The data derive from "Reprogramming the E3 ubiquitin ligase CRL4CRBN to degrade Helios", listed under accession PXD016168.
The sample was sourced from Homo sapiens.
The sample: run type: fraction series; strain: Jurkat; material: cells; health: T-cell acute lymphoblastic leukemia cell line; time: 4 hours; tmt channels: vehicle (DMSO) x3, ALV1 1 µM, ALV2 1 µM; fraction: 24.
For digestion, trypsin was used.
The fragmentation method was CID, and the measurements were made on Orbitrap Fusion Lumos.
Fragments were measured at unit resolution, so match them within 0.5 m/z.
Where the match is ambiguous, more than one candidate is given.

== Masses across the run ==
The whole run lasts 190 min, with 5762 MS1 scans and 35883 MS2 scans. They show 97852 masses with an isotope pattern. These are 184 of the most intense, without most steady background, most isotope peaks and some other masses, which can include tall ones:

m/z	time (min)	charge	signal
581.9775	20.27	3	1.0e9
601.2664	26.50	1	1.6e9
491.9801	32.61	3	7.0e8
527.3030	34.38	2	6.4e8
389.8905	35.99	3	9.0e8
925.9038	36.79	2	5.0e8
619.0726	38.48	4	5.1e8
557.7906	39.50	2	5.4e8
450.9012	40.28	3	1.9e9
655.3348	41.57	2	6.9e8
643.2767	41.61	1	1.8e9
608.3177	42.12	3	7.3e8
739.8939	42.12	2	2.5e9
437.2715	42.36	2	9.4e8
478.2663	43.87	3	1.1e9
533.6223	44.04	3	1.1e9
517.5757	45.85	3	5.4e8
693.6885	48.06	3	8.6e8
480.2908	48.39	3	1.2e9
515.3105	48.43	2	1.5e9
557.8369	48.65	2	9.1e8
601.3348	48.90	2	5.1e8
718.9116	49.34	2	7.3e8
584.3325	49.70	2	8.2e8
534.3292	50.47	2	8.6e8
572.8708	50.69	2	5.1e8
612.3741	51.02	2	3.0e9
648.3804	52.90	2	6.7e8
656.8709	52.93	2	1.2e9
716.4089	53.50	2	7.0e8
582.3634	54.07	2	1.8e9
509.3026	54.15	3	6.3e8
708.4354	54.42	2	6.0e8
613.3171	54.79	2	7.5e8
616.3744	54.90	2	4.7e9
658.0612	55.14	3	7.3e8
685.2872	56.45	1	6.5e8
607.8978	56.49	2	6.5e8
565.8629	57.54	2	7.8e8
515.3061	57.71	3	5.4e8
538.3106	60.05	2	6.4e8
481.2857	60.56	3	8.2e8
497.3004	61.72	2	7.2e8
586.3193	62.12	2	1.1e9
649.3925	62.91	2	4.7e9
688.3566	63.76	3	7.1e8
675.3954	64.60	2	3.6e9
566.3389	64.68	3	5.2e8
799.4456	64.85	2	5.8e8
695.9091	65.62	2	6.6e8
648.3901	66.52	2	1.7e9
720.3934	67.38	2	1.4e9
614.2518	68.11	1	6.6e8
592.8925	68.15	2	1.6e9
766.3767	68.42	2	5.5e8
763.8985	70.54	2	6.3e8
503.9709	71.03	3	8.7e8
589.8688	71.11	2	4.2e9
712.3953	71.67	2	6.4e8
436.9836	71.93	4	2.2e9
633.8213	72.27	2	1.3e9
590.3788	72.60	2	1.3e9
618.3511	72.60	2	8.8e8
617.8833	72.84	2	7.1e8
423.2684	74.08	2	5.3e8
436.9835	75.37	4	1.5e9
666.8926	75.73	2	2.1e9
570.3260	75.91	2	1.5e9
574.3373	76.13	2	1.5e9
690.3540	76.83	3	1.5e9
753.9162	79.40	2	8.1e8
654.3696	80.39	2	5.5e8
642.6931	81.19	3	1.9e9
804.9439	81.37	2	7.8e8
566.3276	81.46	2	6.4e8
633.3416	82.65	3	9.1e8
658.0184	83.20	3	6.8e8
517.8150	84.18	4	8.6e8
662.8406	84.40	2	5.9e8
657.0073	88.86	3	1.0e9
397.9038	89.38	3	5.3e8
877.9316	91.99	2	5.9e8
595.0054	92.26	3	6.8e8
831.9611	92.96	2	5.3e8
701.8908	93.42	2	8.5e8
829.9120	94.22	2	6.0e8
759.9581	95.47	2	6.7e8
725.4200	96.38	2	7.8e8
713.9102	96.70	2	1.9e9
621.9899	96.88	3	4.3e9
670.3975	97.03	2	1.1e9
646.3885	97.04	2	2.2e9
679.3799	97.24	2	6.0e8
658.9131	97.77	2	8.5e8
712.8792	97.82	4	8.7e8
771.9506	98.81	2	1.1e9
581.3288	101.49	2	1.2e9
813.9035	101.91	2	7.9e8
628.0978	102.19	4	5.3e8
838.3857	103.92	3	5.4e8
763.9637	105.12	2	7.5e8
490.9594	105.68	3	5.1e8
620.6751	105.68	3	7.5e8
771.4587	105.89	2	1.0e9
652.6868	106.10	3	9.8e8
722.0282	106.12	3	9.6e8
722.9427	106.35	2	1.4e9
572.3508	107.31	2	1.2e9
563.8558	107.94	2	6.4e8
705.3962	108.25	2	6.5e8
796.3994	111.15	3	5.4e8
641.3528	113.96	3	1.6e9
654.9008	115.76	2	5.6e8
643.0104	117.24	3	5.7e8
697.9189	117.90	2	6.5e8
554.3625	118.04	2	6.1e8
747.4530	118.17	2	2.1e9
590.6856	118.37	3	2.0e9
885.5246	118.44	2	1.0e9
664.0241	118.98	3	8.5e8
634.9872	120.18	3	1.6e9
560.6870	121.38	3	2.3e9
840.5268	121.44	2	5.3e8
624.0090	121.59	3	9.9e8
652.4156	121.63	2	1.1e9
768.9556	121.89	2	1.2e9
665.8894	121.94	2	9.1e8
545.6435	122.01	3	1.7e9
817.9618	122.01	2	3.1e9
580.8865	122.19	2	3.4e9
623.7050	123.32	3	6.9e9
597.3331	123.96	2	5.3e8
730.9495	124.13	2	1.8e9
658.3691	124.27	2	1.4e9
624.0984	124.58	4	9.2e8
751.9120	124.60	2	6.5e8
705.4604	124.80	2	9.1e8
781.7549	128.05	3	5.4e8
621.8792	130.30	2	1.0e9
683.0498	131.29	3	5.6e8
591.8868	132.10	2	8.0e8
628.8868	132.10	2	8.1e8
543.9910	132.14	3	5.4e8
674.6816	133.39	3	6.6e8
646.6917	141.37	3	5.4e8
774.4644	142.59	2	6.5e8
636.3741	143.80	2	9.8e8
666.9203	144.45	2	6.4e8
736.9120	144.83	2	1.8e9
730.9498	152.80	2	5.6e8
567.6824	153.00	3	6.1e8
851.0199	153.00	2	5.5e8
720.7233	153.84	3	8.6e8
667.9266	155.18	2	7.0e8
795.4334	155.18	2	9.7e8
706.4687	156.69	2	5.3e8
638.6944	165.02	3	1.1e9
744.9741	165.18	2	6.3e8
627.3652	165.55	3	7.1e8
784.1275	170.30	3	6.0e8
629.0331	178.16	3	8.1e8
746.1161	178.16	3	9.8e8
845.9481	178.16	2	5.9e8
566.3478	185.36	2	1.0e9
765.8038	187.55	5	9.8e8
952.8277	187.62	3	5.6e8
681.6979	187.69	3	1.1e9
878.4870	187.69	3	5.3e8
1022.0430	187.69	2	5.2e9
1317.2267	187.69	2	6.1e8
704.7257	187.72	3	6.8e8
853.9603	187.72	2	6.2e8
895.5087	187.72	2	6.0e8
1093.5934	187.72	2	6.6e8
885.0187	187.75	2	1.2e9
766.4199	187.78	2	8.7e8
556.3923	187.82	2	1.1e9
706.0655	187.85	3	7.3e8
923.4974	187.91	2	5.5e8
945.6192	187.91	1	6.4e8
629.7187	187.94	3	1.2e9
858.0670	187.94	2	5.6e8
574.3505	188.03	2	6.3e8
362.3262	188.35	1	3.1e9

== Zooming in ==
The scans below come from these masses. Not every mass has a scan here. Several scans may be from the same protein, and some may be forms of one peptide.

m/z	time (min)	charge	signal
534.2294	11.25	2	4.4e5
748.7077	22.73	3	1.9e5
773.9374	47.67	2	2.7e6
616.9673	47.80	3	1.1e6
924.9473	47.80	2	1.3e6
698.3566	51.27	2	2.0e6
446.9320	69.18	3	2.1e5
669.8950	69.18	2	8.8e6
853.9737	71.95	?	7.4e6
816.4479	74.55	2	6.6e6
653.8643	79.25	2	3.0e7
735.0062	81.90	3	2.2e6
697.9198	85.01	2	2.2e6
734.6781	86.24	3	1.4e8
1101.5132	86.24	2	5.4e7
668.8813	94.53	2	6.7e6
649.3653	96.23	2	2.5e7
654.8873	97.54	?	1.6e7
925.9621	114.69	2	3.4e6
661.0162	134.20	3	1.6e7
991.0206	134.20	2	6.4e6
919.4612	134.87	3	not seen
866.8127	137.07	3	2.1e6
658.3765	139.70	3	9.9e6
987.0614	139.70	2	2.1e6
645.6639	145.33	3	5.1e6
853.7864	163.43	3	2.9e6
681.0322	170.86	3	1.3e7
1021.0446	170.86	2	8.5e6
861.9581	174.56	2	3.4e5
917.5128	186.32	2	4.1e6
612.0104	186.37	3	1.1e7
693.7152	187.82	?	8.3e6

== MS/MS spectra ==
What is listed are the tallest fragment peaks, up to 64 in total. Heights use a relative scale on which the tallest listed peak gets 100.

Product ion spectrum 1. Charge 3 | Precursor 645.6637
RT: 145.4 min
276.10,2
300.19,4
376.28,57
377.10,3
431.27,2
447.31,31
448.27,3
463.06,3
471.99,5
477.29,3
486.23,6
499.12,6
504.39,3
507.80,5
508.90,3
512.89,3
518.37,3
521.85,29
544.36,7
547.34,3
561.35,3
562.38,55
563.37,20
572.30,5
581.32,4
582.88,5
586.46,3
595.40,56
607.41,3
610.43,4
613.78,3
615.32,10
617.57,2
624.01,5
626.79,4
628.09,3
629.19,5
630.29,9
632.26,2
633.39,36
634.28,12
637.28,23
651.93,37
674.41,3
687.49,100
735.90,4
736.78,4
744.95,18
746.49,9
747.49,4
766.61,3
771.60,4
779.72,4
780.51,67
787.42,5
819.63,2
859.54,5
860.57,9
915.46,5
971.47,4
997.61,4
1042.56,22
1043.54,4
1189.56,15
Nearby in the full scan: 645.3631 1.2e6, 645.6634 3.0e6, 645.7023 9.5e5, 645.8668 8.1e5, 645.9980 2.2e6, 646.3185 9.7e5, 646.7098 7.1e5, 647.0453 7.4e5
Peak annotations: y1 +K[TMT6plex] 376.28 | y2 +A 447.31 | y3 +D 562.38 | y4 +A 633.39 | y5 +L 746.49 | y8++ +EAF 547.34 | b3 +[TMT6plex]-MYG 581.32 | b6 +C[Carbamidomethyl]TE 971.47 | b6++ 486.23 | b7 +A 1042.56 | b7++ 521.85 | b8 +F 1189.56 | b8++ 595.40 | b9++ +L 651.93 | b10++ +A 687.49 | b11++ +D 744.95 | b12++ +A 780.51 | y3-H2O 544.36 | y4-H2O 615.32 | b11-H2O++ 735.90 | y1 13C 377.10 | y2 13C 448.27 | y3 13C 563.37 | y4 13C 634.28 | y5 13C 747.49 | b7 13C 1043.54
Proposed peptide: [TMT6plex]-MYGC[Carbamidomethyl]TEAFLADAK[TMT6plex], high, 99%

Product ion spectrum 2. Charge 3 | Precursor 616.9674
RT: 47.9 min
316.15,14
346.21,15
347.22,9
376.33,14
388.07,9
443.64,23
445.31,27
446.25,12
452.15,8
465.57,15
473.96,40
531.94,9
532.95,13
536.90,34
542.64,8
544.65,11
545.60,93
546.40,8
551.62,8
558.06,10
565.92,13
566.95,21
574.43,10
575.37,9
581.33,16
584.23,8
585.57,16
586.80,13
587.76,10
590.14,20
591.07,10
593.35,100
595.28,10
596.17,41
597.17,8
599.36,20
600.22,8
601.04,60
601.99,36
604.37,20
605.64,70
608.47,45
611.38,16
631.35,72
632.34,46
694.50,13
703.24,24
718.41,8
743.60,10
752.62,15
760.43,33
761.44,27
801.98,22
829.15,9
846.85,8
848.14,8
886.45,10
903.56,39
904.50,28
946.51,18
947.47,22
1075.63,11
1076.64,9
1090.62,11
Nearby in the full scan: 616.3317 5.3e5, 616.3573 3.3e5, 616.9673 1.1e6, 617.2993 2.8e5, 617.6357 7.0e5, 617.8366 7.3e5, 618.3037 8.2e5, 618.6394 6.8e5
Peak annotations: y3 +NGR 346.21 | y4 +V 445.31 | y5 +E 574.43 | y6 +G 631.35 | y7 +E 760.43 | y8 +W 946.51 | y8++ 473.96 | b3 +[TMT6plex]-M[Oxidation]NI 604.37 | b4 +N 718.41 | b6 +GQ 903.56 | b7++ +W 545.60 | b11++ 752.62 | b6-NH3 886.45 | b8-H2O++ 601.04 | b11-H2O++ 743.60 | b6 13C 904.50
Proposed peptide: [TMT6plex]-M[Oxidation]NINGQWEGEVNGR, high, 99%

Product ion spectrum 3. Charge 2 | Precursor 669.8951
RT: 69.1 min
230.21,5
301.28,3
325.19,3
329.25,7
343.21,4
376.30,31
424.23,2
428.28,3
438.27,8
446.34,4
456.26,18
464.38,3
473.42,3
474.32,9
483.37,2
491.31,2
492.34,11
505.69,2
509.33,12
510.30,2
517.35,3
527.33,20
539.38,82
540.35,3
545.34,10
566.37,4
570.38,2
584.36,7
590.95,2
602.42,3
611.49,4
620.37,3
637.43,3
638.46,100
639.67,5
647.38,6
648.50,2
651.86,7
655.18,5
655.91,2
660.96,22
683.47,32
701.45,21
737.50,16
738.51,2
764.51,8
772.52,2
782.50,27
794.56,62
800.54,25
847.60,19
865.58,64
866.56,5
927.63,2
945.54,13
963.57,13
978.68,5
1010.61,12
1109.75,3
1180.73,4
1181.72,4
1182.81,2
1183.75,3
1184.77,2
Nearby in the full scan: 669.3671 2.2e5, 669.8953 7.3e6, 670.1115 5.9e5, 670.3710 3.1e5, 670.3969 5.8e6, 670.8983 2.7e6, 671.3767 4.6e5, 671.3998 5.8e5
Peak annotations: y1 +K[TMT6plex] 376.30 | y2 +Y 539.38 | y3 +V 638.46 | y4 +V 737.50 | y5 +G 794.56 | y6 +A 865.58 | y7 +I 978.68 | y9 +TT 1180.73 | b5 474.32 | b6 +A 545.34 | b7 +G 602.42 | b8 +V 701.45 | b9 +V 800.54 | b10 +Y 963.57 | y3-H2O 620.37 | y6-H2O 847.60 | b4-H2O 343.21 | b5-H2O 456.26 | b6-H2O 527.33 | b7-H2O 584.36 | b8-H2O 683.47 | b9-H2O 782.50 | b10-H2O 945.54 | a5 446.34 | a6 517.35 | a9 772.52 | prec-H2O++ 660.96 | y4 13C 738.51 | y6 13C 866.56
Proposed peptide: TGTTIAGVVYK[TMT6plex], high, 99%

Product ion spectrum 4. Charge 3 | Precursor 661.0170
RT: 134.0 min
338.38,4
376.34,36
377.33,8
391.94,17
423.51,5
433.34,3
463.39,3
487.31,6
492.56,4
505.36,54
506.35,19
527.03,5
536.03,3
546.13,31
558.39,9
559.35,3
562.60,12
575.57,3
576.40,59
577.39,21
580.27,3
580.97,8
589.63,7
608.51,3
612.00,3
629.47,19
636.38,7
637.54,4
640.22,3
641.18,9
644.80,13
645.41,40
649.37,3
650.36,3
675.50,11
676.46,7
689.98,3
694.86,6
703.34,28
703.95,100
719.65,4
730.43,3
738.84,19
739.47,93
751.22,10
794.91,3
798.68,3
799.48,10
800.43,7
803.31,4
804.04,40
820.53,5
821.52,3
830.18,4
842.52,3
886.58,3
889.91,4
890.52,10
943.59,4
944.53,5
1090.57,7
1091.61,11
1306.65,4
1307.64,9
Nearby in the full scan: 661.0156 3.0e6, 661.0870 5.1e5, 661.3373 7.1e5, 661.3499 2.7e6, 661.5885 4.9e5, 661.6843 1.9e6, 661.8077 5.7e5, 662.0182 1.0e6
Peak annotations: y1 +K[TMT6plex] 376.34 | y2 +E 505.36 | y3 +A 576.40 | y4 +V 675.50 | y4++ 338.38 | b4 636.38 | b5 +Y 799.48 | b6 +S 886.58 | b7 +G 943.59 | b8 +F 1090.57 | b8++ 546.13 | b10 +SE 1306.65 | b11++ +V 703.34 | b12++ +A 738.84 | y2-H2O 487.31 | y3-H2O 558.39 | b7-H2O++ 463.39 | b10-H2O++ 644.80 | y1 13C 377.33 | y2 13C 506.35 | y3 13C 577.39
Proposed peptide: [TMT6plex]-TTGFYSGFSEVAEK[TMT6plex], high, 99%

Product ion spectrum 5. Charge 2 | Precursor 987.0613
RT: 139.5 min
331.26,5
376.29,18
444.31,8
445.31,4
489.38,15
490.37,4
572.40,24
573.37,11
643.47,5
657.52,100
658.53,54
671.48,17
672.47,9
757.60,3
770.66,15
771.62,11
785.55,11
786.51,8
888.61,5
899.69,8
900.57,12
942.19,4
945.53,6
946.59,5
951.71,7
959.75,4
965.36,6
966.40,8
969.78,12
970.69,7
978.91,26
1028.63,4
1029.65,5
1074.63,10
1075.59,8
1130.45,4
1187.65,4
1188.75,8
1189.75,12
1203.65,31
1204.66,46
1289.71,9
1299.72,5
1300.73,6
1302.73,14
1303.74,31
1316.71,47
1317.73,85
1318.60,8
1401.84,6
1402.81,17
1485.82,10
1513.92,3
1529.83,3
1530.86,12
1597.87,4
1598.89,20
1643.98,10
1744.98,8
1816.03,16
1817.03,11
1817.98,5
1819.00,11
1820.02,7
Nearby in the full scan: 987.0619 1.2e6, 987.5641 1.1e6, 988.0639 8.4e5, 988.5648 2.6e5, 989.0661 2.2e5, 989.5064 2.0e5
Peak annotations: y1 +K[TMT6plex] 376.29 | y2 +L 489.38 | y4 +PA 657.52 | y5 +I 770.66 | y6 +E 899.69 | y7 +E 1028.63 | y8 +C[Carbamidomethyl] 1188.75 | y9 +N 1302.73 | y10 +V 1401.84 | y11 +Q 1529.83 | b1 +[TMT6plex]-T 331.26 | b2 +L 444.31 | b3 +Q 572.40 | b4 +V 671.48 | b5 +N 785.55 | b6 +C[Carbamidomethyl] 945.53 | b7 +E 1074.63 | b8 +E 1203.65 | b9 +I 1316.71 | b12 +PAL 1597.87 | b9-NH3 1299.72 | a4 643.47 | a5 757.60 | prec-NH3++ 978.91 | y2 13C 490.37 | b3 13C 573.37 | y4 13C 658.53 | b4 13C 672.47
Proposed peptide: [TMT6plex]-TLQVNC[Carbamidomethyl]EEIPALK[TMT6plex], high, 99%

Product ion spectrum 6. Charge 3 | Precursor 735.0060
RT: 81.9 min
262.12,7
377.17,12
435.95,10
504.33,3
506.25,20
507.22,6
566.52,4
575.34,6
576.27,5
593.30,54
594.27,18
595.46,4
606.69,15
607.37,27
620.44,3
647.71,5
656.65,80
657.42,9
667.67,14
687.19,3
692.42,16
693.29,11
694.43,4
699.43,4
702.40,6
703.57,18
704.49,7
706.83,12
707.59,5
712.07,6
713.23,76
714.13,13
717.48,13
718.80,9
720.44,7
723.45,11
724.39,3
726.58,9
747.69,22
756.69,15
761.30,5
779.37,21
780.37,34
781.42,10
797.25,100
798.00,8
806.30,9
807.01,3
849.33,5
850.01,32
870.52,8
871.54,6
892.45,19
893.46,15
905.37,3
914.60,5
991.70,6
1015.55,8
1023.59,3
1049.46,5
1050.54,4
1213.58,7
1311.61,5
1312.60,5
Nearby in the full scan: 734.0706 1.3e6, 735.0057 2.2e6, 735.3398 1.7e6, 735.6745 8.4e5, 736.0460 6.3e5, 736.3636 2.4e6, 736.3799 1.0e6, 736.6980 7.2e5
Peak annotations: y2 +SR 262.12 | y3 +N[Deamidated] 377.17 | y4 +E 506.25 | y5 +S 593.30 | y6 +V 692.42 | y7 +S 779.37 | y8 +L 892.45 | b4 620.44 | b5 +C[Carbamidomethyl] 780.37 | b8 +PGD 1049.46 | b9++ +Y 606.69 | b10 +V 1311.61 | b10++ 656.65 | b11++ +L 713.23 | b12++ +S 756.69 | b13++ +V 806.30 | y5-H2O 575.34 | y7-H2O 761.30 | b13-H2O++ 797.25 | y4 13C 507.22 | y5 13C 594.27 | b5 13C 781.42 | b10 13C 1312.60
Proposed peptide: [TMT6plex]-DSSTC[Carbamidomethyl]PGDYVLSVSEN[Deamidated]SR, fairly high, 95%

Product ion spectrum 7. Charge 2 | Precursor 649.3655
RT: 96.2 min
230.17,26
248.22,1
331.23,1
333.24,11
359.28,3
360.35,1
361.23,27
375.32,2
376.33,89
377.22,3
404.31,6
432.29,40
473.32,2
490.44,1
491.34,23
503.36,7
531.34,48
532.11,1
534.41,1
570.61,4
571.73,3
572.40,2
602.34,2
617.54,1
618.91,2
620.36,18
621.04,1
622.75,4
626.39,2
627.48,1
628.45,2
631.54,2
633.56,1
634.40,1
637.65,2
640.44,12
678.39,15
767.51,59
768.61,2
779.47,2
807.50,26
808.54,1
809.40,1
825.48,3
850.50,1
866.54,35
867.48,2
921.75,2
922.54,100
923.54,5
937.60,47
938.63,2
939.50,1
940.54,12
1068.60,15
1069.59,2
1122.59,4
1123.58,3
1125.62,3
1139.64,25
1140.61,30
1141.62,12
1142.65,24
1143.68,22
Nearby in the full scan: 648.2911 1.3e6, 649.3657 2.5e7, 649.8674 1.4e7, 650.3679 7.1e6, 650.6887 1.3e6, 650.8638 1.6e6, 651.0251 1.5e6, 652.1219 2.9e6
Peak annotations: y1 +K[TMT6plex] 376.33 | y2 +D 491.34 | y3 +E 620.36 | y4 +F 767.51 | y5 +V 866.54 | y6 +A 937.60 | b1 +[TMT6plex]-M 361.23 | b2 +A 432.29 | b3 +V 531.34 | b4 +F 678.39 | b5 +E 807.50 | b6 +D 922.54 | y1-NH3 359.28 | y4-H2O++ 375.32 | a1 333.24 | a2 404.31 | a3 503.36 | a5 779.47 | prec-H2O++ 640.44 | y1 13C 377.22 | y4 13C 768.61 | b5 13C 808.54 | y5 13C 867.48 | b6 13C 923.54 | y6 13C 938.63
Proposed peptide: [TMT6plex]-MAVFEDK[TMT6plex], high, 99%

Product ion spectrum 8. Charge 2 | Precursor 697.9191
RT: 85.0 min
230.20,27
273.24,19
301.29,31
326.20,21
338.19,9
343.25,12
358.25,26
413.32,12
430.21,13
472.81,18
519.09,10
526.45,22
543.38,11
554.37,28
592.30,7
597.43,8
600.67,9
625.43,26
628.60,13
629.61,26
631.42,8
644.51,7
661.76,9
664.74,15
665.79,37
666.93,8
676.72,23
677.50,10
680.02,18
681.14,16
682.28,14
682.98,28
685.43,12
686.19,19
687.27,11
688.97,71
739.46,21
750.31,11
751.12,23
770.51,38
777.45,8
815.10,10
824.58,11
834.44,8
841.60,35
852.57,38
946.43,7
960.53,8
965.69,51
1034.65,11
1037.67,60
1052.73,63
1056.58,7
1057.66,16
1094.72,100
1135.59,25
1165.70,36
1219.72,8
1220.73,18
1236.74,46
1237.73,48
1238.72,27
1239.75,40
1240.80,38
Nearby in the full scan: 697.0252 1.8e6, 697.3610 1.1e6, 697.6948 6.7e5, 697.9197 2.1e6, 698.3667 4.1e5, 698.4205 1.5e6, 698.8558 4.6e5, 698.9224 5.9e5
Peak annotations: y3 +PAR 343.25 | y4 +S 430.21 | y5 +L 543.38 | y8 +GGL 770.51 | y9 +A 841.60 | y11 +PV 1037.67 | y12 +G 1094.72 | b1 +[TMT6plex]-A 301.29 | b2 +G 358.25 | b4 +PV 554.37 | b5 +A 625.43 | b7 +GG 739.46 | b8 +L 852.57 | b9 +L 965.69 | b10 +S 1052.73 | b12 +PA 1220.73 | y3-NH3 326.20 | y4-NH3 413.32 | b10-H2O 1034.65 | a1 273.24 | a4 526.45 | a5 597.43 | a8 or y9-NH3 824.58 | prec-H2O++ 688.97
Proposed peptide: [TMT6plex]-AGPVAGGLLSPAR, high, 99%

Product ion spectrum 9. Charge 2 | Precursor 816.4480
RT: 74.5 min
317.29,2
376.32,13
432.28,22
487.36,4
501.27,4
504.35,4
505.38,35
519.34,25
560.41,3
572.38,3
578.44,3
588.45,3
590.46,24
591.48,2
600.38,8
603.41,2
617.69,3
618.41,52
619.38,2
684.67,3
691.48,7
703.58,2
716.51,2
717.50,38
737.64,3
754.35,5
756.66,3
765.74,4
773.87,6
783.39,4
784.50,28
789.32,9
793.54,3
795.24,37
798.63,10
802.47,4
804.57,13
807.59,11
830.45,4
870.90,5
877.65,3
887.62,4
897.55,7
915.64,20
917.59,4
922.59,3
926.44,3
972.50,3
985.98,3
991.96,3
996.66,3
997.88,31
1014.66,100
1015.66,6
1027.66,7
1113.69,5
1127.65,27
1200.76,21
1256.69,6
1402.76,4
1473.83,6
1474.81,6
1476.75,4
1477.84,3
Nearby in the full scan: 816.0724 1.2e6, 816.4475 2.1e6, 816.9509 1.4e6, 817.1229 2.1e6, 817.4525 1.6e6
Peak annotations: y1 +K[TMT6plex] 376.32 | y2 +E 505.38 | y4 +PD 717.50 | y6 +SL 917.59 | y7 +P 1014.66 | y8 +V 1113.69 | y9 +S 1200.76 | b1 +[TMT6plex]-S 317.29 | b2 +D 432.28 | b3 +S 519.34 | b4 +V 618.41 | b6 +PS 802.47 | b7 +L 915.64 | b9 +PD 1127.65 | b10 +E 1256.69 | y2-H2O 487.36 | y3-NH3 603.41 | y7-H2O 996.66 | b3-H2O 501.27 | b4-H2O 600.38 | b6-H2O 784.50 | b7-H2O 897.55 | a4 590.46 | a7 887.62 | prec-H2O++ 807.59 | b4 13C 619.38 | y7 13C 1015.66
Proposed peptide: [TMT6plex]-SDSVPSLPDEK[TMT6plex], high, 99%

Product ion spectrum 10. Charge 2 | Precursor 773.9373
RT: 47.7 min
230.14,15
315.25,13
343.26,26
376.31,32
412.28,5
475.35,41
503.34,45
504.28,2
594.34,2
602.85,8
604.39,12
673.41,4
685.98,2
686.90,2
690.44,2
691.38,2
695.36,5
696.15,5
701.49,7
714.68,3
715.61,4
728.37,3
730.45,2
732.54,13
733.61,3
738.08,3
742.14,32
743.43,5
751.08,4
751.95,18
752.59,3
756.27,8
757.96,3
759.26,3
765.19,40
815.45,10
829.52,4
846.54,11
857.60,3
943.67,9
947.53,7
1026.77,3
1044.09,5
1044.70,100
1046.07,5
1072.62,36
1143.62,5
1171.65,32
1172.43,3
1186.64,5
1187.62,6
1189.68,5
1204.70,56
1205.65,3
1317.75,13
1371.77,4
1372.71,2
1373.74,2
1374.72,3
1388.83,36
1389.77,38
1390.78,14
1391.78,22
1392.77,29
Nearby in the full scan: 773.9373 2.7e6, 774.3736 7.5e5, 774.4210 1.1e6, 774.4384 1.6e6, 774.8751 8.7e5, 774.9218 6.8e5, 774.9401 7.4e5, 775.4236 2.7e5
Peak annotations: y1 +K[TMT6plex] 376.31 | y3 +EV 604.39 | y4 +Q 732.54 | y5 +N 846.54 | y6 +T 947.53 | y7 +P 1044.70 | y8 +C[Carbamidomethyl] 1204.70 | y8++ 602.85 | b1 +[TMT6plex]-L 343.26 | b2 +C[Carbamidomethyl] 503.34 | b4 +PT 701.49 | b5 +N 815.45 | b6 +Q 943.67 | b7 +E 1072.62 | b8 +V 1171.65 | y5-NH3 829.52 | y7-H2O 1026.77 | y8-H2O 1186.64 | y8-NH3 1187.62 | a1 315.25 | a4 673.41 | a8 1143.62 | y2 or a2 475.35 | prec-H2O++ 765.19 | b2 13C 504.28 | y4 13C 733.61 | y8 13C 1205.65
Proposed peptide: [TMT6plex]-LC[Carbamidomethyl]PTNQEVK[TMT6plex], high, 99%

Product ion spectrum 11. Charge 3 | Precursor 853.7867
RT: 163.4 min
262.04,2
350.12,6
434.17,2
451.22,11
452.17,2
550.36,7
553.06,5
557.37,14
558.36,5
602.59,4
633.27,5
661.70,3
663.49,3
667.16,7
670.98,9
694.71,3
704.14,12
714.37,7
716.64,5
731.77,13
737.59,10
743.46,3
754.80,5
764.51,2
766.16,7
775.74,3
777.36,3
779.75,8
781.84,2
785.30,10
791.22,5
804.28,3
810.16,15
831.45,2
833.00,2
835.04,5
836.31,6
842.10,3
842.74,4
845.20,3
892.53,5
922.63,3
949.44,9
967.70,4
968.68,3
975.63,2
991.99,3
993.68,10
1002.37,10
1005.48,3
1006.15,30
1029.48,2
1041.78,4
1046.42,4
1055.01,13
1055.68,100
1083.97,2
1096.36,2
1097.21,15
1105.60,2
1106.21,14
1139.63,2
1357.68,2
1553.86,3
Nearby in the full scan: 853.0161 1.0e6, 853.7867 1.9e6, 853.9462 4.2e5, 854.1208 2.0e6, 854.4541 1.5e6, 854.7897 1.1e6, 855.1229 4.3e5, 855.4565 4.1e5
Peak annotations: y3 +C[Carbamidomethyl]GN 350.12 | y4 +T 451.22 | y5 +V 550.36 | y6 +L 663.49 | y7 +N 777.36 | y9 +HD 1029.48 | y18++ 1002.37 | b3 +[TMT6plex]-IVD 557.37 | b7 967.70 | b8++ +H 553.06 | b9++ +V 602.59 | b10++ +E 667.16 | b11++ +V 716.64 | b12++ +V 766.16 | b16+++ 670.98 | b17++ +V 1055.01 | b17+++ 704.14 | b18++ +T 1105.60 | b18+++ 737.59 | b20+++ +C[Carbamidomethyl]G 810.16 | y4-NH3 434.17 | b15++ or b7-H2O 949.44 | y4 13C 452.17 | b3 13C 558.36 | b7 13C 968.68
Proposed peptide: [TMT6plex]-IVDPSLIHVEVVHDNLVTC[Carbamidomethyl]GN, high, 99%

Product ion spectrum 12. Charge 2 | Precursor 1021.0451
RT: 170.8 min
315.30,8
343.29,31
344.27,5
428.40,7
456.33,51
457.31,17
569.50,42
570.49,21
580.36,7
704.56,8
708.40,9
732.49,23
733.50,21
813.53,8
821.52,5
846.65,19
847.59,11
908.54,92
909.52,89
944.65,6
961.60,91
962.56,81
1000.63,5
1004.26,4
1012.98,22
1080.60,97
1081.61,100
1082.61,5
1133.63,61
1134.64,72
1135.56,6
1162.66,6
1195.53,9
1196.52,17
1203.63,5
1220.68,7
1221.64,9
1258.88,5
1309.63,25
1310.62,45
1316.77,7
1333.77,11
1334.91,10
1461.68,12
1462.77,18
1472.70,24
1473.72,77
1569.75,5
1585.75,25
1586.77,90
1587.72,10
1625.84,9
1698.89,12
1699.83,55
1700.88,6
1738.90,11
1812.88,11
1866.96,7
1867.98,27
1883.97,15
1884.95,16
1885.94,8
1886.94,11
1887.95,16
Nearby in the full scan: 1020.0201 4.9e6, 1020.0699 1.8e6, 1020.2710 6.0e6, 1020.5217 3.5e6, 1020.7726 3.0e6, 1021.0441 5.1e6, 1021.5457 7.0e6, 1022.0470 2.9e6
Peak annotations: y4 580.36 | y5 +Q 708.40 | y6 +L 821.52 | y7 +S 908.54 | y9 +GD 1080.60 | y10 +D 1195.53 | y11 +N 1309.63 | y12 +Y 1472.70 | y13 +L 1585.75 | y14 +I 1698.89 | b1 +[TMT6plex]-L 343.29 | b2 +I 456.33 | b3 +L 569.50 | b4 +Y 732.49 | b5 +N 846.65 | b6 +D 961.60 | b8 +GD 1133.63 | b9 +S 1220.68 | b10 +L 1333.77 | b11 +Q 1461.68 | b14 +YIE 1866.96 | b6-NH3 944.65 | b7-H2O 1000.63 | b9-NH3 1203.63 | b10-NH3 1316.77 | a1 315.30 | a2 428.40 | a4 704.56 | b2 13C 457.31 | b3 13C 570.49 | b5 13C 847.59 | b10 13C 1334.91
Proposed peptide: [TMT6plex]-LILYNDGDSLQYIER, high, 99%

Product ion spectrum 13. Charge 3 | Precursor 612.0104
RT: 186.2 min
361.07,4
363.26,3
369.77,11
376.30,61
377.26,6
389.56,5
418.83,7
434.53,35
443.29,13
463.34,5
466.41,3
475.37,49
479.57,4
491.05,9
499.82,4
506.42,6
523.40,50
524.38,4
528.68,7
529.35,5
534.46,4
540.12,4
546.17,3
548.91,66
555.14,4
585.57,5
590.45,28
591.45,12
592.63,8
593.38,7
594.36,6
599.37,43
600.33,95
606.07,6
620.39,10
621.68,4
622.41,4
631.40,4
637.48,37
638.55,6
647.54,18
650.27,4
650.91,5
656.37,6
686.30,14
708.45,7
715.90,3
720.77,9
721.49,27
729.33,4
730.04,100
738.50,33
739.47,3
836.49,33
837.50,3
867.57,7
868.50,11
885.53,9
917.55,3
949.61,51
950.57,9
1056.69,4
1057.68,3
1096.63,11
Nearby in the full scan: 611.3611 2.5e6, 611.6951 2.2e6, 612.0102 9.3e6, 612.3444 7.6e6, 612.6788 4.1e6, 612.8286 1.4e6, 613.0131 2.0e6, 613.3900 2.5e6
Peak annotations: y1 +K[TMT6plex] 376.30 | y2 +F 523.40 | y3 +N 637.48 | y4 +T 738.50 | y4++ 369.77 | y5 +F 885.53 | y5++ 443.29 | y6++ +L 499.82 | b4 708.45 | b5 +Q 836.49 | b5++ 418.83 | b6 +L 949.61 | b6++ 475.37 | b7 +F 1096.63 | b7++ 548.91 | b8++ +T 599.37 | b10++ +NF 730.04 | y3-NH3 620.39 | y5-H2O 867.57 | y5-NH3 868.50 | y6-H2O++ 491.05 | b8-H2O++ 590.45 | b9-H2O++ 647.54 | y10++ or y4-NH3 721.49 | y1 13C 377.26 | y2 13C 524.38 | y3 13C 638.55 | y4 13C 739.47 | b5 13C 837.50 | b6 13C 950.57
Proposed peptide: [TMT6plex]-YISDQLFTNFK[TMT6plex], high, 99%

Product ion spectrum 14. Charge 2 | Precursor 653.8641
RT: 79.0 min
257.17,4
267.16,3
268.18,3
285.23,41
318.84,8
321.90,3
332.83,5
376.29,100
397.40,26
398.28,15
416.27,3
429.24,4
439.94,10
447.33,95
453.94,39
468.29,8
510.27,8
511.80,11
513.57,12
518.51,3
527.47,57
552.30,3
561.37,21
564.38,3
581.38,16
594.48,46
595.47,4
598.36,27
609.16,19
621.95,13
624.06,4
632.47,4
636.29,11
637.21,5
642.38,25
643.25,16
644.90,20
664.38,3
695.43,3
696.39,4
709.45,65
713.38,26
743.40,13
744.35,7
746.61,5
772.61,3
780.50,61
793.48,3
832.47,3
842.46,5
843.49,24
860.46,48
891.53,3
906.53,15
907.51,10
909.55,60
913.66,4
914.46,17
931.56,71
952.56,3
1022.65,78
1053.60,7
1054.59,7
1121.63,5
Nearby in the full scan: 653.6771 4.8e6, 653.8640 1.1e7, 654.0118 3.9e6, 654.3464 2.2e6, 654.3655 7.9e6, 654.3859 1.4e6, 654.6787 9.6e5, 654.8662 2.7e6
Peak annotations: y1 +K[TMT6plex] 376.29 | y2 +A 447.33 | y3 +F 594.48 | y4 +D 709.45 | y5 +A 780.50 | y6 +E 909.55 | y7 +L 1022.65 | y7++ 511.80 | y8 +V 1121.63 | y8++ 561.37 | b3 +NAV 285.23 | b4 +L 398.28 | b5 +E 527.47 | b6 +A 598.36 | b7 +D 713.38 | b8 +F 860.46 | b9 +A 931.56 | y6-H2O 891.53 | b3-H2O 267.16 | b5-NH3 510.27 | b6-NH3 581.38 | b7-H2O 695.43 | b7-NH3 696.39 | b8-H2O 842.46 | b8-NH3 843.49 | b9-NH3 914.46 | a3 257.17 | a8 832.47 | prec-H2O++ 644.90 | y3 13C 595.47
Proposed peptide: NAVLEADFAK[TMT6plex], high, 99%

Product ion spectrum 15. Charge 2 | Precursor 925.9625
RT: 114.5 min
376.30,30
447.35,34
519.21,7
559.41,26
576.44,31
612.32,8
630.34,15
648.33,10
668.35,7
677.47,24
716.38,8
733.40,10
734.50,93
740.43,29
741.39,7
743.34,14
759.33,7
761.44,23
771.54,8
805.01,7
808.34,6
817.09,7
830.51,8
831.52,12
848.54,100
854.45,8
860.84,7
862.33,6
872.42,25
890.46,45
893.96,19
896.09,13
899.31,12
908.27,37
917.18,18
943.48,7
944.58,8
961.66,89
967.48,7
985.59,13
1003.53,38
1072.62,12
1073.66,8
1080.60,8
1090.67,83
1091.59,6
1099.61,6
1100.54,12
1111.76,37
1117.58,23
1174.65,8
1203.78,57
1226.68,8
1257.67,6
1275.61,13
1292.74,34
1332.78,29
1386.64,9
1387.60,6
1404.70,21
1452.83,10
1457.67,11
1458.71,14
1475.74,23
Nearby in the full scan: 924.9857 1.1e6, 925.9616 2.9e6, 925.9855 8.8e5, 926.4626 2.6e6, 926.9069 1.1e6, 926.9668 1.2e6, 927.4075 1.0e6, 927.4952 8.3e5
Peak annotations: y1 +K[TMT6plex] 376.30 | y2 +A 447.35 | y3 +E 576.44 | y4 +T 677.47 | y5 +G 734.50 | y6 +N 848.54 | y7 +L 961.66 | y8 +E 1090.67 | y9 +L 1203.78 | y10 +E 1332.78 | y13++ +GGW 817.09 | b5 519.21 | b6 +E 648.33 | b7 +L 761.44 | b8 +E 890.46 | b9 +L 1003.53 | b10 +N 1117.58 | b11 +G 1174.65 | b12 +T 1275.61 | b13 +E 1404.70 | b14 +A 1475.74 | y3-NH3 559.41 | y6-H2O 830.51 | y6-NH3 831.52 | y7-H2O 943.48 | y7-NH3 944.58 | y8-H2O 1072.62 | b6-H2O 630.34 | b7-H2O 743.34 | b8-H2O 872.42 | b9-H2O 985.59 | b10-H2O 1099.61 | b10-NH3 1100.54 | b12-H2O 1257.67 | b13-H2O 1386.64 | b14-H2O 1457.67 | b14-NH3 1458.71 | a7 733.40 | prec-H2O++ 917.18 | y8 13C 1091.59
Proposed peptide: MSGGWELELNGTEAK[TMT6plex], high, 99%

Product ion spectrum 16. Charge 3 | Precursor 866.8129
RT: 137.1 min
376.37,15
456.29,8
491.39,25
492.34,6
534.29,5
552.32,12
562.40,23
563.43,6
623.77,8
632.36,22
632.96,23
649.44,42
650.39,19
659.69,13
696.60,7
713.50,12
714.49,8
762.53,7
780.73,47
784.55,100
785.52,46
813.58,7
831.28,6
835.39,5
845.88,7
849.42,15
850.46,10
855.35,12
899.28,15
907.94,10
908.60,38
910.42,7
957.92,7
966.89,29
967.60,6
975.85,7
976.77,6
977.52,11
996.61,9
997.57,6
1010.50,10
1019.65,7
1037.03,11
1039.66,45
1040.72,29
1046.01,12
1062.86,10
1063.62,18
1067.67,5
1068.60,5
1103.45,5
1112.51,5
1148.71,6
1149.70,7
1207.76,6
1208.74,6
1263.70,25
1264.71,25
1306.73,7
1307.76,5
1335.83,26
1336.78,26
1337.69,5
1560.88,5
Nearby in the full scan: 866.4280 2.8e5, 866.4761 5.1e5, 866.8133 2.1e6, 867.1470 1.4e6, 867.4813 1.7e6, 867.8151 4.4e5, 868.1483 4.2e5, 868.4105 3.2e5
Peak annotations: y1 +K[TMT6plex] 376.37 | y2 +D 491.39 | y3 +A 562.40 | y4 +S 649.44 | y5 +L 762.53 | y6 +S 849.42 | y7 +M[Oxidation] 996.61 | y8 +A 1067.67 | y8++ 534.29 | y10 +PV 1263.70 | y11++ +Q 696.60 | y13++ +PA 780.73 | y14++ +T 831.28 | y16++ +PG 907.94 | b5 713.50 | b6 +A 784.55 | b9 +PGT 1039.66 | b11 +PA 1207.76 | b12 +Q 1335.83 | b18++ 975.85 | y9-H2O 1148.71 | y9-NH3 1149.70 | y16-H2O++ 899.28 | b12-H2O++ 659.69 | y4-NH3 or y10++ 632.36 | y2 13C 492.34 | y3 13C 563.43 | y4 13C 650.39 | b6 13C 785.52 | y6 13C 850.46 | y7 13C 997.57 | b9 13C 1040.72 | y10 13C 1264.71 | b12 13C 1336.78
Proposed peptide: [TMT6plex]-LEVAAAPGTPAQPVAM[Oxidation]SLSADK[TMT6plex], high, 99%

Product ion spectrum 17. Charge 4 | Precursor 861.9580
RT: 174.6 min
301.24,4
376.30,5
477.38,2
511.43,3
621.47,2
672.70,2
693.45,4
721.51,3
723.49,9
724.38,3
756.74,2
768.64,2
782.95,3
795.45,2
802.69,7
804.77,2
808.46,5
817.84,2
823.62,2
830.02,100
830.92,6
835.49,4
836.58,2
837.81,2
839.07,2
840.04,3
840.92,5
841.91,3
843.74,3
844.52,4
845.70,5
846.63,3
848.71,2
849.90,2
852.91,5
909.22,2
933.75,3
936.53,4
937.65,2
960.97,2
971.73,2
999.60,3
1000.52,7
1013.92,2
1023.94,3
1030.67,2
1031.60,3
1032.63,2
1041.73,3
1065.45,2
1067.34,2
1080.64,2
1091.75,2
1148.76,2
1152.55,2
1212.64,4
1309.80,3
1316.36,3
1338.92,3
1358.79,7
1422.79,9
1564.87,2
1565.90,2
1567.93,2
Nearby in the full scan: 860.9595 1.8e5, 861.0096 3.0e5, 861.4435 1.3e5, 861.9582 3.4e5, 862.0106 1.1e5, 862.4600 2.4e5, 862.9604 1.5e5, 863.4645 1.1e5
Peak annotations: no ion series assigned
Proposed peptide: none found

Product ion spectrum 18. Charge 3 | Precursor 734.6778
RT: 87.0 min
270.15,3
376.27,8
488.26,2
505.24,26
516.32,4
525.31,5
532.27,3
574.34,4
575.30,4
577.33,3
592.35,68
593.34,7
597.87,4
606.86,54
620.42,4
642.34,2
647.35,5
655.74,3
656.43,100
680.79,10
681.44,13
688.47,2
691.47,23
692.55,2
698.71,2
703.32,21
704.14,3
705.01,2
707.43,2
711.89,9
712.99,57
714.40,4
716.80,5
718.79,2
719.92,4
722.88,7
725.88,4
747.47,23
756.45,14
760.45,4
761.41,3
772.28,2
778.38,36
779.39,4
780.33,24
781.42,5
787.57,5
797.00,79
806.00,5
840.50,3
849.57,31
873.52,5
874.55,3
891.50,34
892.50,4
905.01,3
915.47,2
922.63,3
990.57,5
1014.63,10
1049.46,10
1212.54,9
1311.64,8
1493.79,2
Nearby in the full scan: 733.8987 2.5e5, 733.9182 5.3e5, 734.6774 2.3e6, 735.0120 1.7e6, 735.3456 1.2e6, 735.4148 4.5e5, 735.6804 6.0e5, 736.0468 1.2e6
Compared with scan 6, this peptide measures about 0.98 Da lighter. The peaks in common include scan 6's b5, b8, b9++, b10, b10++, b11++, b12++ and b13++.
Peak annotations: y3 +NSR 376.27 | y4 +E 505.24 | y5 +S 592.35 | y6 +V 691.47 | y7 +S 778.38 | y8 +L 891.50 | y9 +V 990.57 | y10++ +Y 577.33 | y13++ +PGD 711.89 | b4 620.42 | b5 +C[Carbamidomethyl] 780.33 | b8 +PGD 1049.46 | b9 +Y 1212.54 | b9++ 606.86 | b10 +V 1311.64 | b10++ 656.43 | b11++ +L 712.99 | b12++ +S 756.45 | b13++ +V 806.00 | b14++ +S 849.57 | b17++ +ENS 1014.63 | y4-NH3 488.26 | y5-H2O 574.34 | y7-H2O 760.45 | y8-H2O 873.52 | b9-H2O++ 597.87 | b10-H2O++ 647.35 | b12-H2O 1493.79 | b12-H2O++ 747.47 | b13-H2O++ 797.00 | b14-H2O++ 840.50 | b15-H2O++ 905.01 | y5 13C 593.34 | y6 13C 692.55 | y7 13C 779.39 | b5 13C 781.42 | y8 13C 892.50
Proposed peptide: [TMT6plex]-DSSTC[Carbamidomethyl]PGDYVLSVSENSR, high, 99%

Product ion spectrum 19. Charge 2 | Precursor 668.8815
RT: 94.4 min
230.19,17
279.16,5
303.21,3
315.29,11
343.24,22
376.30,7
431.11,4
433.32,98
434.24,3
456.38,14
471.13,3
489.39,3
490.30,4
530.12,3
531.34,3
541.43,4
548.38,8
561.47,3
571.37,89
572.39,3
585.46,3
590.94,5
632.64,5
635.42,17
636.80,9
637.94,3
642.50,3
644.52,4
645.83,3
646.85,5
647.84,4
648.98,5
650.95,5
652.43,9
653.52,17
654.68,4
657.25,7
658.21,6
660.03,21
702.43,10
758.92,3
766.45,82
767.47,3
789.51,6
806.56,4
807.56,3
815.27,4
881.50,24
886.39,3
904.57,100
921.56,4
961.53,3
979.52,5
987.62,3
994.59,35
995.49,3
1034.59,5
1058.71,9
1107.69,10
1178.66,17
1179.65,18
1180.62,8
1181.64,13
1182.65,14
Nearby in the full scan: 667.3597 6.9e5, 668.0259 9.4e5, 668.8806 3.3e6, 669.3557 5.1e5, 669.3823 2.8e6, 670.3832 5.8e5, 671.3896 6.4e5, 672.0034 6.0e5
Peak annotations: y1 +K[TMT6plex] 376.30 | y2 +G 433.32 | y3 +D 548.38 | y4 +S 635.42 | y5 +M 766.45 | y6 +D 881.50 | y7 +L 994.59 | b1 +[TMT6plex]-I 343.24 | b2 +L 456.38 | b3 +D 571.37 | b4 +M 702.43 | b5 +S 789.51 | b6 +D 904.57 | b7 +G 961.53 | y3-NH3 531.34 | a1 315.29 | prec-H2O++ 660.03 | y2 13C 434.24 | b3 13C 572.39 | y5 13C 767.47 | y7 13C 995.49
Proposed peptide: [TMT6plex]-ILDMSDGK[TMT6plex], high, 99%

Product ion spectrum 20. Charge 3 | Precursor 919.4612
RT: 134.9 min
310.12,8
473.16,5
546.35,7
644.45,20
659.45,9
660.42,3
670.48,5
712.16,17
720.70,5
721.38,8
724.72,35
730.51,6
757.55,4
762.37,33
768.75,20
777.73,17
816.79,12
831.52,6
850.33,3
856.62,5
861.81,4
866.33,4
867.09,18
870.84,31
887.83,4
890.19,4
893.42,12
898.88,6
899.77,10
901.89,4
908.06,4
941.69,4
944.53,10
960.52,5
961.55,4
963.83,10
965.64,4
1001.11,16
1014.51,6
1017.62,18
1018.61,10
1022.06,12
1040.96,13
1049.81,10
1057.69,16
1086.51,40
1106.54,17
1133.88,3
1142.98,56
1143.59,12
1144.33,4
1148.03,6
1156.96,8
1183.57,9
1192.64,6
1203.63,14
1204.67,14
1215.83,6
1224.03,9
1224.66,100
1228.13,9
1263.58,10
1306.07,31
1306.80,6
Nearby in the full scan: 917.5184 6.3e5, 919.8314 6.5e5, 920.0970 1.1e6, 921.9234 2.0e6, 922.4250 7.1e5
Peak annotations: y6 546.35 | y7 +L 659.45 | y8 +A 730.51 | y9 +T 831.52 | y10 +E 960.52 | y11 +G 1017.62 | y12 +W 1203.63 | b4 724.72 | b9 1224.66 | b10++ +D 670.48 | b12++ +TL 777.73 | b13++ +W 870.84 | b15++ +GE 963.83 | b17++ +TA 1049.81 | b19++ +LT 1156.96 | b22++ +AAA 1263.58 | y21-H2O++ 1057.69 | b8-NH3 or b18++ 1106.54 | y7 13C 660.42 | y10 13C 961.55 | y11 13C 1018.61 | y12 13C 1204.67
Proposed peptide: [TMT6plex]-EHEVEVNGTDTLWGETALTAAAGR, high, 99%

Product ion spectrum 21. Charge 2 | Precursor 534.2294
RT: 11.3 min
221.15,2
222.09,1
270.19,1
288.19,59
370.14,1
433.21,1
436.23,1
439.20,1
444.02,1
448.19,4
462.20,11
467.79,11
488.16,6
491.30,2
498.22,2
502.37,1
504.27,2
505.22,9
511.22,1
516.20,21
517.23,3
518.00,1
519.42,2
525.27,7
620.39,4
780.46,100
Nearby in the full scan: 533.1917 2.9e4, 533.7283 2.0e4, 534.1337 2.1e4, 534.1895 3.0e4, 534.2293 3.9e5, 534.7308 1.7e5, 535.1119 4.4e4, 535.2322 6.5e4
Peak annotations: y3 +PGD 288.19 | y4 +C[Carbamidomethyl] 448.19 | b4 620.39 | b5 +C[Carbamidomethyl] 780.46 | prec-H2O++ 525.27
Proposed peptide: [TMT6plex]-DSSTC[Carbamidomethyl]PGD, medium, 65%

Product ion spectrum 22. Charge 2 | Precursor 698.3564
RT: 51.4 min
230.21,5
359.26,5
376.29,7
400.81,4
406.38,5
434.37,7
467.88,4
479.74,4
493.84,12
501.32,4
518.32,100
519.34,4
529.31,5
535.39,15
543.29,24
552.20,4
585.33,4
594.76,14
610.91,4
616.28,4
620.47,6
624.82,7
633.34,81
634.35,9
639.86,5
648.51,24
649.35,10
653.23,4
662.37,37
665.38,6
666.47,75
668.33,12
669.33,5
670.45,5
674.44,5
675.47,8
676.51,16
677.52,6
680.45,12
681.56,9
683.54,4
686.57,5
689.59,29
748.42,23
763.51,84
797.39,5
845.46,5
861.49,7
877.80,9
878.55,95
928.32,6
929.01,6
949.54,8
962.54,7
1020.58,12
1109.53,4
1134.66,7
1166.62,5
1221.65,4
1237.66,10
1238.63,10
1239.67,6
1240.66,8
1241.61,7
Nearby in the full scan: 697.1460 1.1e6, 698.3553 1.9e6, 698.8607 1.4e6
Peak annotations: y3 +NSR 376.29 | y5 +AA 518.32 | y6 +D 633.34 | y7 +N[Deamidated] 748.42 | y9 +TL 962.54 | y10 +F 1109.53 | b2 +[TMT6plex]-GF 434.37 | b3 +T 535.39 | b4 +L 648.51 | b5 +N[Deamidated] 763.51 | b6 +D 878.55 | b7 +A 949.54 | b8 +A 1020.58 | b9 +N 1134.66 | b10 +S 1221.65 | y3-NH3 359.26 | y5-NH3 501.32 | y6-NH3 616.28 | a2 406.38 | a4 620.47 | prec-H2O++ 689.59 | y5 13C 519.34 | y6 13C 634.35 | b4 13C 649.35
Proposed peptide: [TMT6plex]-GFTLN[Deamidated]DAANSR, high, 99%

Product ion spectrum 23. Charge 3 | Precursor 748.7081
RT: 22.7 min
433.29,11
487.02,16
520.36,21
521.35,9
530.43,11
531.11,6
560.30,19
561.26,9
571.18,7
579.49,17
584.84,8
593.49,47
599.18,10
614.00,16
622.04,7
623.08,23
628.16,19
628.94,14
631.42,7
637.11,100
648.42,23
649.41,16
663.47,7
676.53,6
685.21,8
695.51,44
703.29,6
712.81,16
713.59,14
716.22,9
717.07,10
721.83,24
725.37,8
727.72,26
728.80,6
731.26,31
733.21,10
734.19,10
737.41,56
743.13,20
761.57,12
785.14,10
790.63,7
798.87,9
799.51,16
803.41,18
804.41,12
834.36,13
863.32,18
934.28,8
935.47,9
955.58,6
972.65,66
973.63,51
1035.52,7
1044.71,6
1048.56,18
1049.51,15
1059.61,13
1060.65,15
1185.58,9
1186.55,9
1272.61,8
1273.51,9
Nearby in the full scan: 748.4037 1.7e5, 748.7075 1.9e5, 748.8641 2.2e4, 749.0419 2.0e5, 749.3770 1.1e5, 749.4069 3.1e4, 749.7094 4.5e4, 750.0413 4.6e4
Peak annotations: y2 +GK[TMT6plex] 433.29 | y3 +S 520.36 | y4 +Q 648.42 | y5 +I 761.57 | y7 +PN 972.65 | y7++ 487.02 | y8 +S 1059.61 | y8++ 530.43 | y9++ +H 599.18 | b3 +[TMT6plex]-QSD 560.30 | b5 +QD 803.41 | b7 +MN 1048.56 | b8 +H 1185.58 | b8++ 593.49 | b9 +S 1272.61 | b9++ 637.11 | b10++ +P 685.21 | b12++ +NI 798.87 | y4-NH3 631.42 | y7-NH3 955.58 | b10-H2O++ 676.53 | y3 13C 521.35 | b5 13C 804.41 | y7 13C 973.63 | b7 13C 1049.51
Proposed peptide: [TMT6plex]-QSDQDMNHSPNIQSGK[TMT6plex], high, 99%

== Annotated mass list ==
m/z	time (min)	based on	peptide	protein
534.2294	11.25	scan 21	[TMT6plex]-DSSTC[Carbamidomethyl]PGD (uncertain)	CRKL, if the peptide is right
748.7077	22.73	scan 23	[TMT6plex]-QSDQDMNHSPNIQSGK[TMT6plex]	CEP350
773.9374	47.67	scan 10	[TMT6plex]-LC[Carbamidomethyl]PTNQEVK[TMT6plex]	TANC1
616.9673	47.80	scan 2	[TMT6plex]-M[Oxidation]NINGQWEGEVNGR	CRKL
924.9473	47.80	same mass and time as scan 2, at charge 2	[TMT6plex]-M[Oxidation]NINGQWEGEVNGR	CRKL
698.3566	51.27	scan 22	[TMT6plex]-GFTLN[Deamidated]DAANSR	LRPPRC
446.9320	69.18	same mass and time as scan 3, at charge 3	TGTTIAGVVYK[TMT6plex]	PSMB7
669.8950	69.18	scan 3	TGTTIAGVVYK[TMT6plex]	PSMB7
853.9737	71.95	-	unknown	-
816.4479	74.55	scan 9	[TMT6plex]-SDSVPSLPDEK[TMT6plex]	CEP350
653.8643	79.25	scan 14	NAVLEADFAK[TMT6plex]	PSMB7
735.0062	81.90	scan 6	[TMT6plex]-DSSTC[Carbamidomethyl]PGDYVLSVSEN[Deamidated]SR	CRKL
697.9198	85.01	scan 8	[TMT6plex]-AGPVAGGLLSPAR	LRPPRC
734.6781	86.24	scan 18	[TMT6plex]-DSSTC[Carbamidomethyl]PGDYVLSVSENSR	CRKL
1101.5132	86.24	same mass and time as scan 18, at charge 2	[TMT6plex]-DSSTC[Carbamidomethyl]PGDYVLSVSENSR	CRKL
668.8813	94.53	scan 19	[TMT6plex]-ILDMSDGK[TMT6plex]	CEP350
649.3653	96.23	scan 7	[TMT6plex]-MAVFEDK[TMT6plex]	PSMB7
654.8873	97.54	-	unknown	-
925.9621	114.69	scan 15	MSGGWELELNGTEAK[TMT6plex]	C1QBP
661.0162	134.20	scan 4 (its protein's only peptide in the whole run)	[TMT6plex]-TTGFYSGFSEVAEK[TMT6plex]	ARID4B (rests on one peptide)
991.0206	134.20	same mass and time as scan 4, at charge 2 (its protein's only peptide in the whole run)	[TMT6plex]-TTGFYSGFSEVAEK[TMT6plex]	ARID4B (rests on one peptide)
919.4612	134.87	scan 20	[TMT6plex]-EHEVEVNGTDTLWGETALTAAAGR	TANC1
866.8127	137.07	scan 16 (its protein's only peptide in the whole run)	[TMT6plex]-LEVAAAPGTPAQPVAM[Oxidation]SLSADK[TMT6plex]	COMMD4 (rests on one peptide)
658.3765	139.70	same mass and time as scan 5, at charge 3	[TMT6plex]-TLQVNC[Carbamidomethyl]EEIPALK[TMT6plex]	KDM3A
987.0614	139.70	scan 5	[TMT6plex]-TLQVNC[Carbamidomethyl]EEIPALK[TMT6plex]	KDM3A
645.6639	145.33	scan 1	[TMT6plex]-MYGC[Carbamidomethyl]TEAFLADAK[TMT6plex]	ZMYND8
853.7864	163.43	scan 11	[TMT6plex]-IVDPSLIHVEVVHDNLVTC[Carbamidomethyl]GN	KDM3A
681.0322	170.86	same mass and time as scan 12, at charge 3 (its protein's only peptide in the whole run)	[TMT6plex]-LILYNDGDSLQYIER	PLK1 (rests on one peptide)
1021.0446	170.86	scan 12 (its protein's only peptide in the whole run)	[TMT6plex]-LILYNDGDSLQYIER	PLK1 (rests on one peptide)
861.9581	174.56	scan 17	unknown	-
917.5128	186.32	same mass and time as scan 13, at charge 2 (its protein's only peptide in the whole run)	[TMT6plex]-YISDQLFTNFK[TMT6plex]	DNMBP (rests on one peptide)
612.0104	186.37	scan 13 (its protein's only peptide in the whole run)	[TMT6plex]-YISDQLFTNFK[TMT6plex]	DNMBP (rests on one peptide)
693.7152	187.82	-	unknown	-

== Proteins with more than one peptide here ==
- Scans 2, 6 and 18: 2 peptides of Crk-like protein (CRKL, P46109). These scans cover residues 40-57 and 269-282 of its 303 residues. Scan 21 may belong here too.
- Scans 3, 7 and 14: 3 peptides of Proteasome subunit beta type-7 (PSMB7, Q99436). These scans cover residues 22-31, 42-52 and 178-184 of its 277 residues.
- Scans 5 and 11: 2 peptides of Lysine-specific demethylase 3A (KDM3A, Q9Y4C1). These scans cover residues 220-253 of its 1321 residues.
- Scans 8 and 22: 2 peptides of Leucine-rich PPR motif-containing protein, mitochondrial (LRPPRC, P42704). These scans cover residues 45-57 and 1099-1109 of its 1394 residues.
- Scans 9, 19 and 23: 3 peptides of Centrosome-associated protein 350 (CEP350, Q5VT06). These scans cover residues 1587-1597, 2241-2248 and 2333-2348 of its 3117 residues.
- Scans 10 and 20: 2 peptides of Protein TANC1 (TANC1, Q9C0D5). These scans cover residues 1066-1089 and 1399-1407 of its 1861 residues.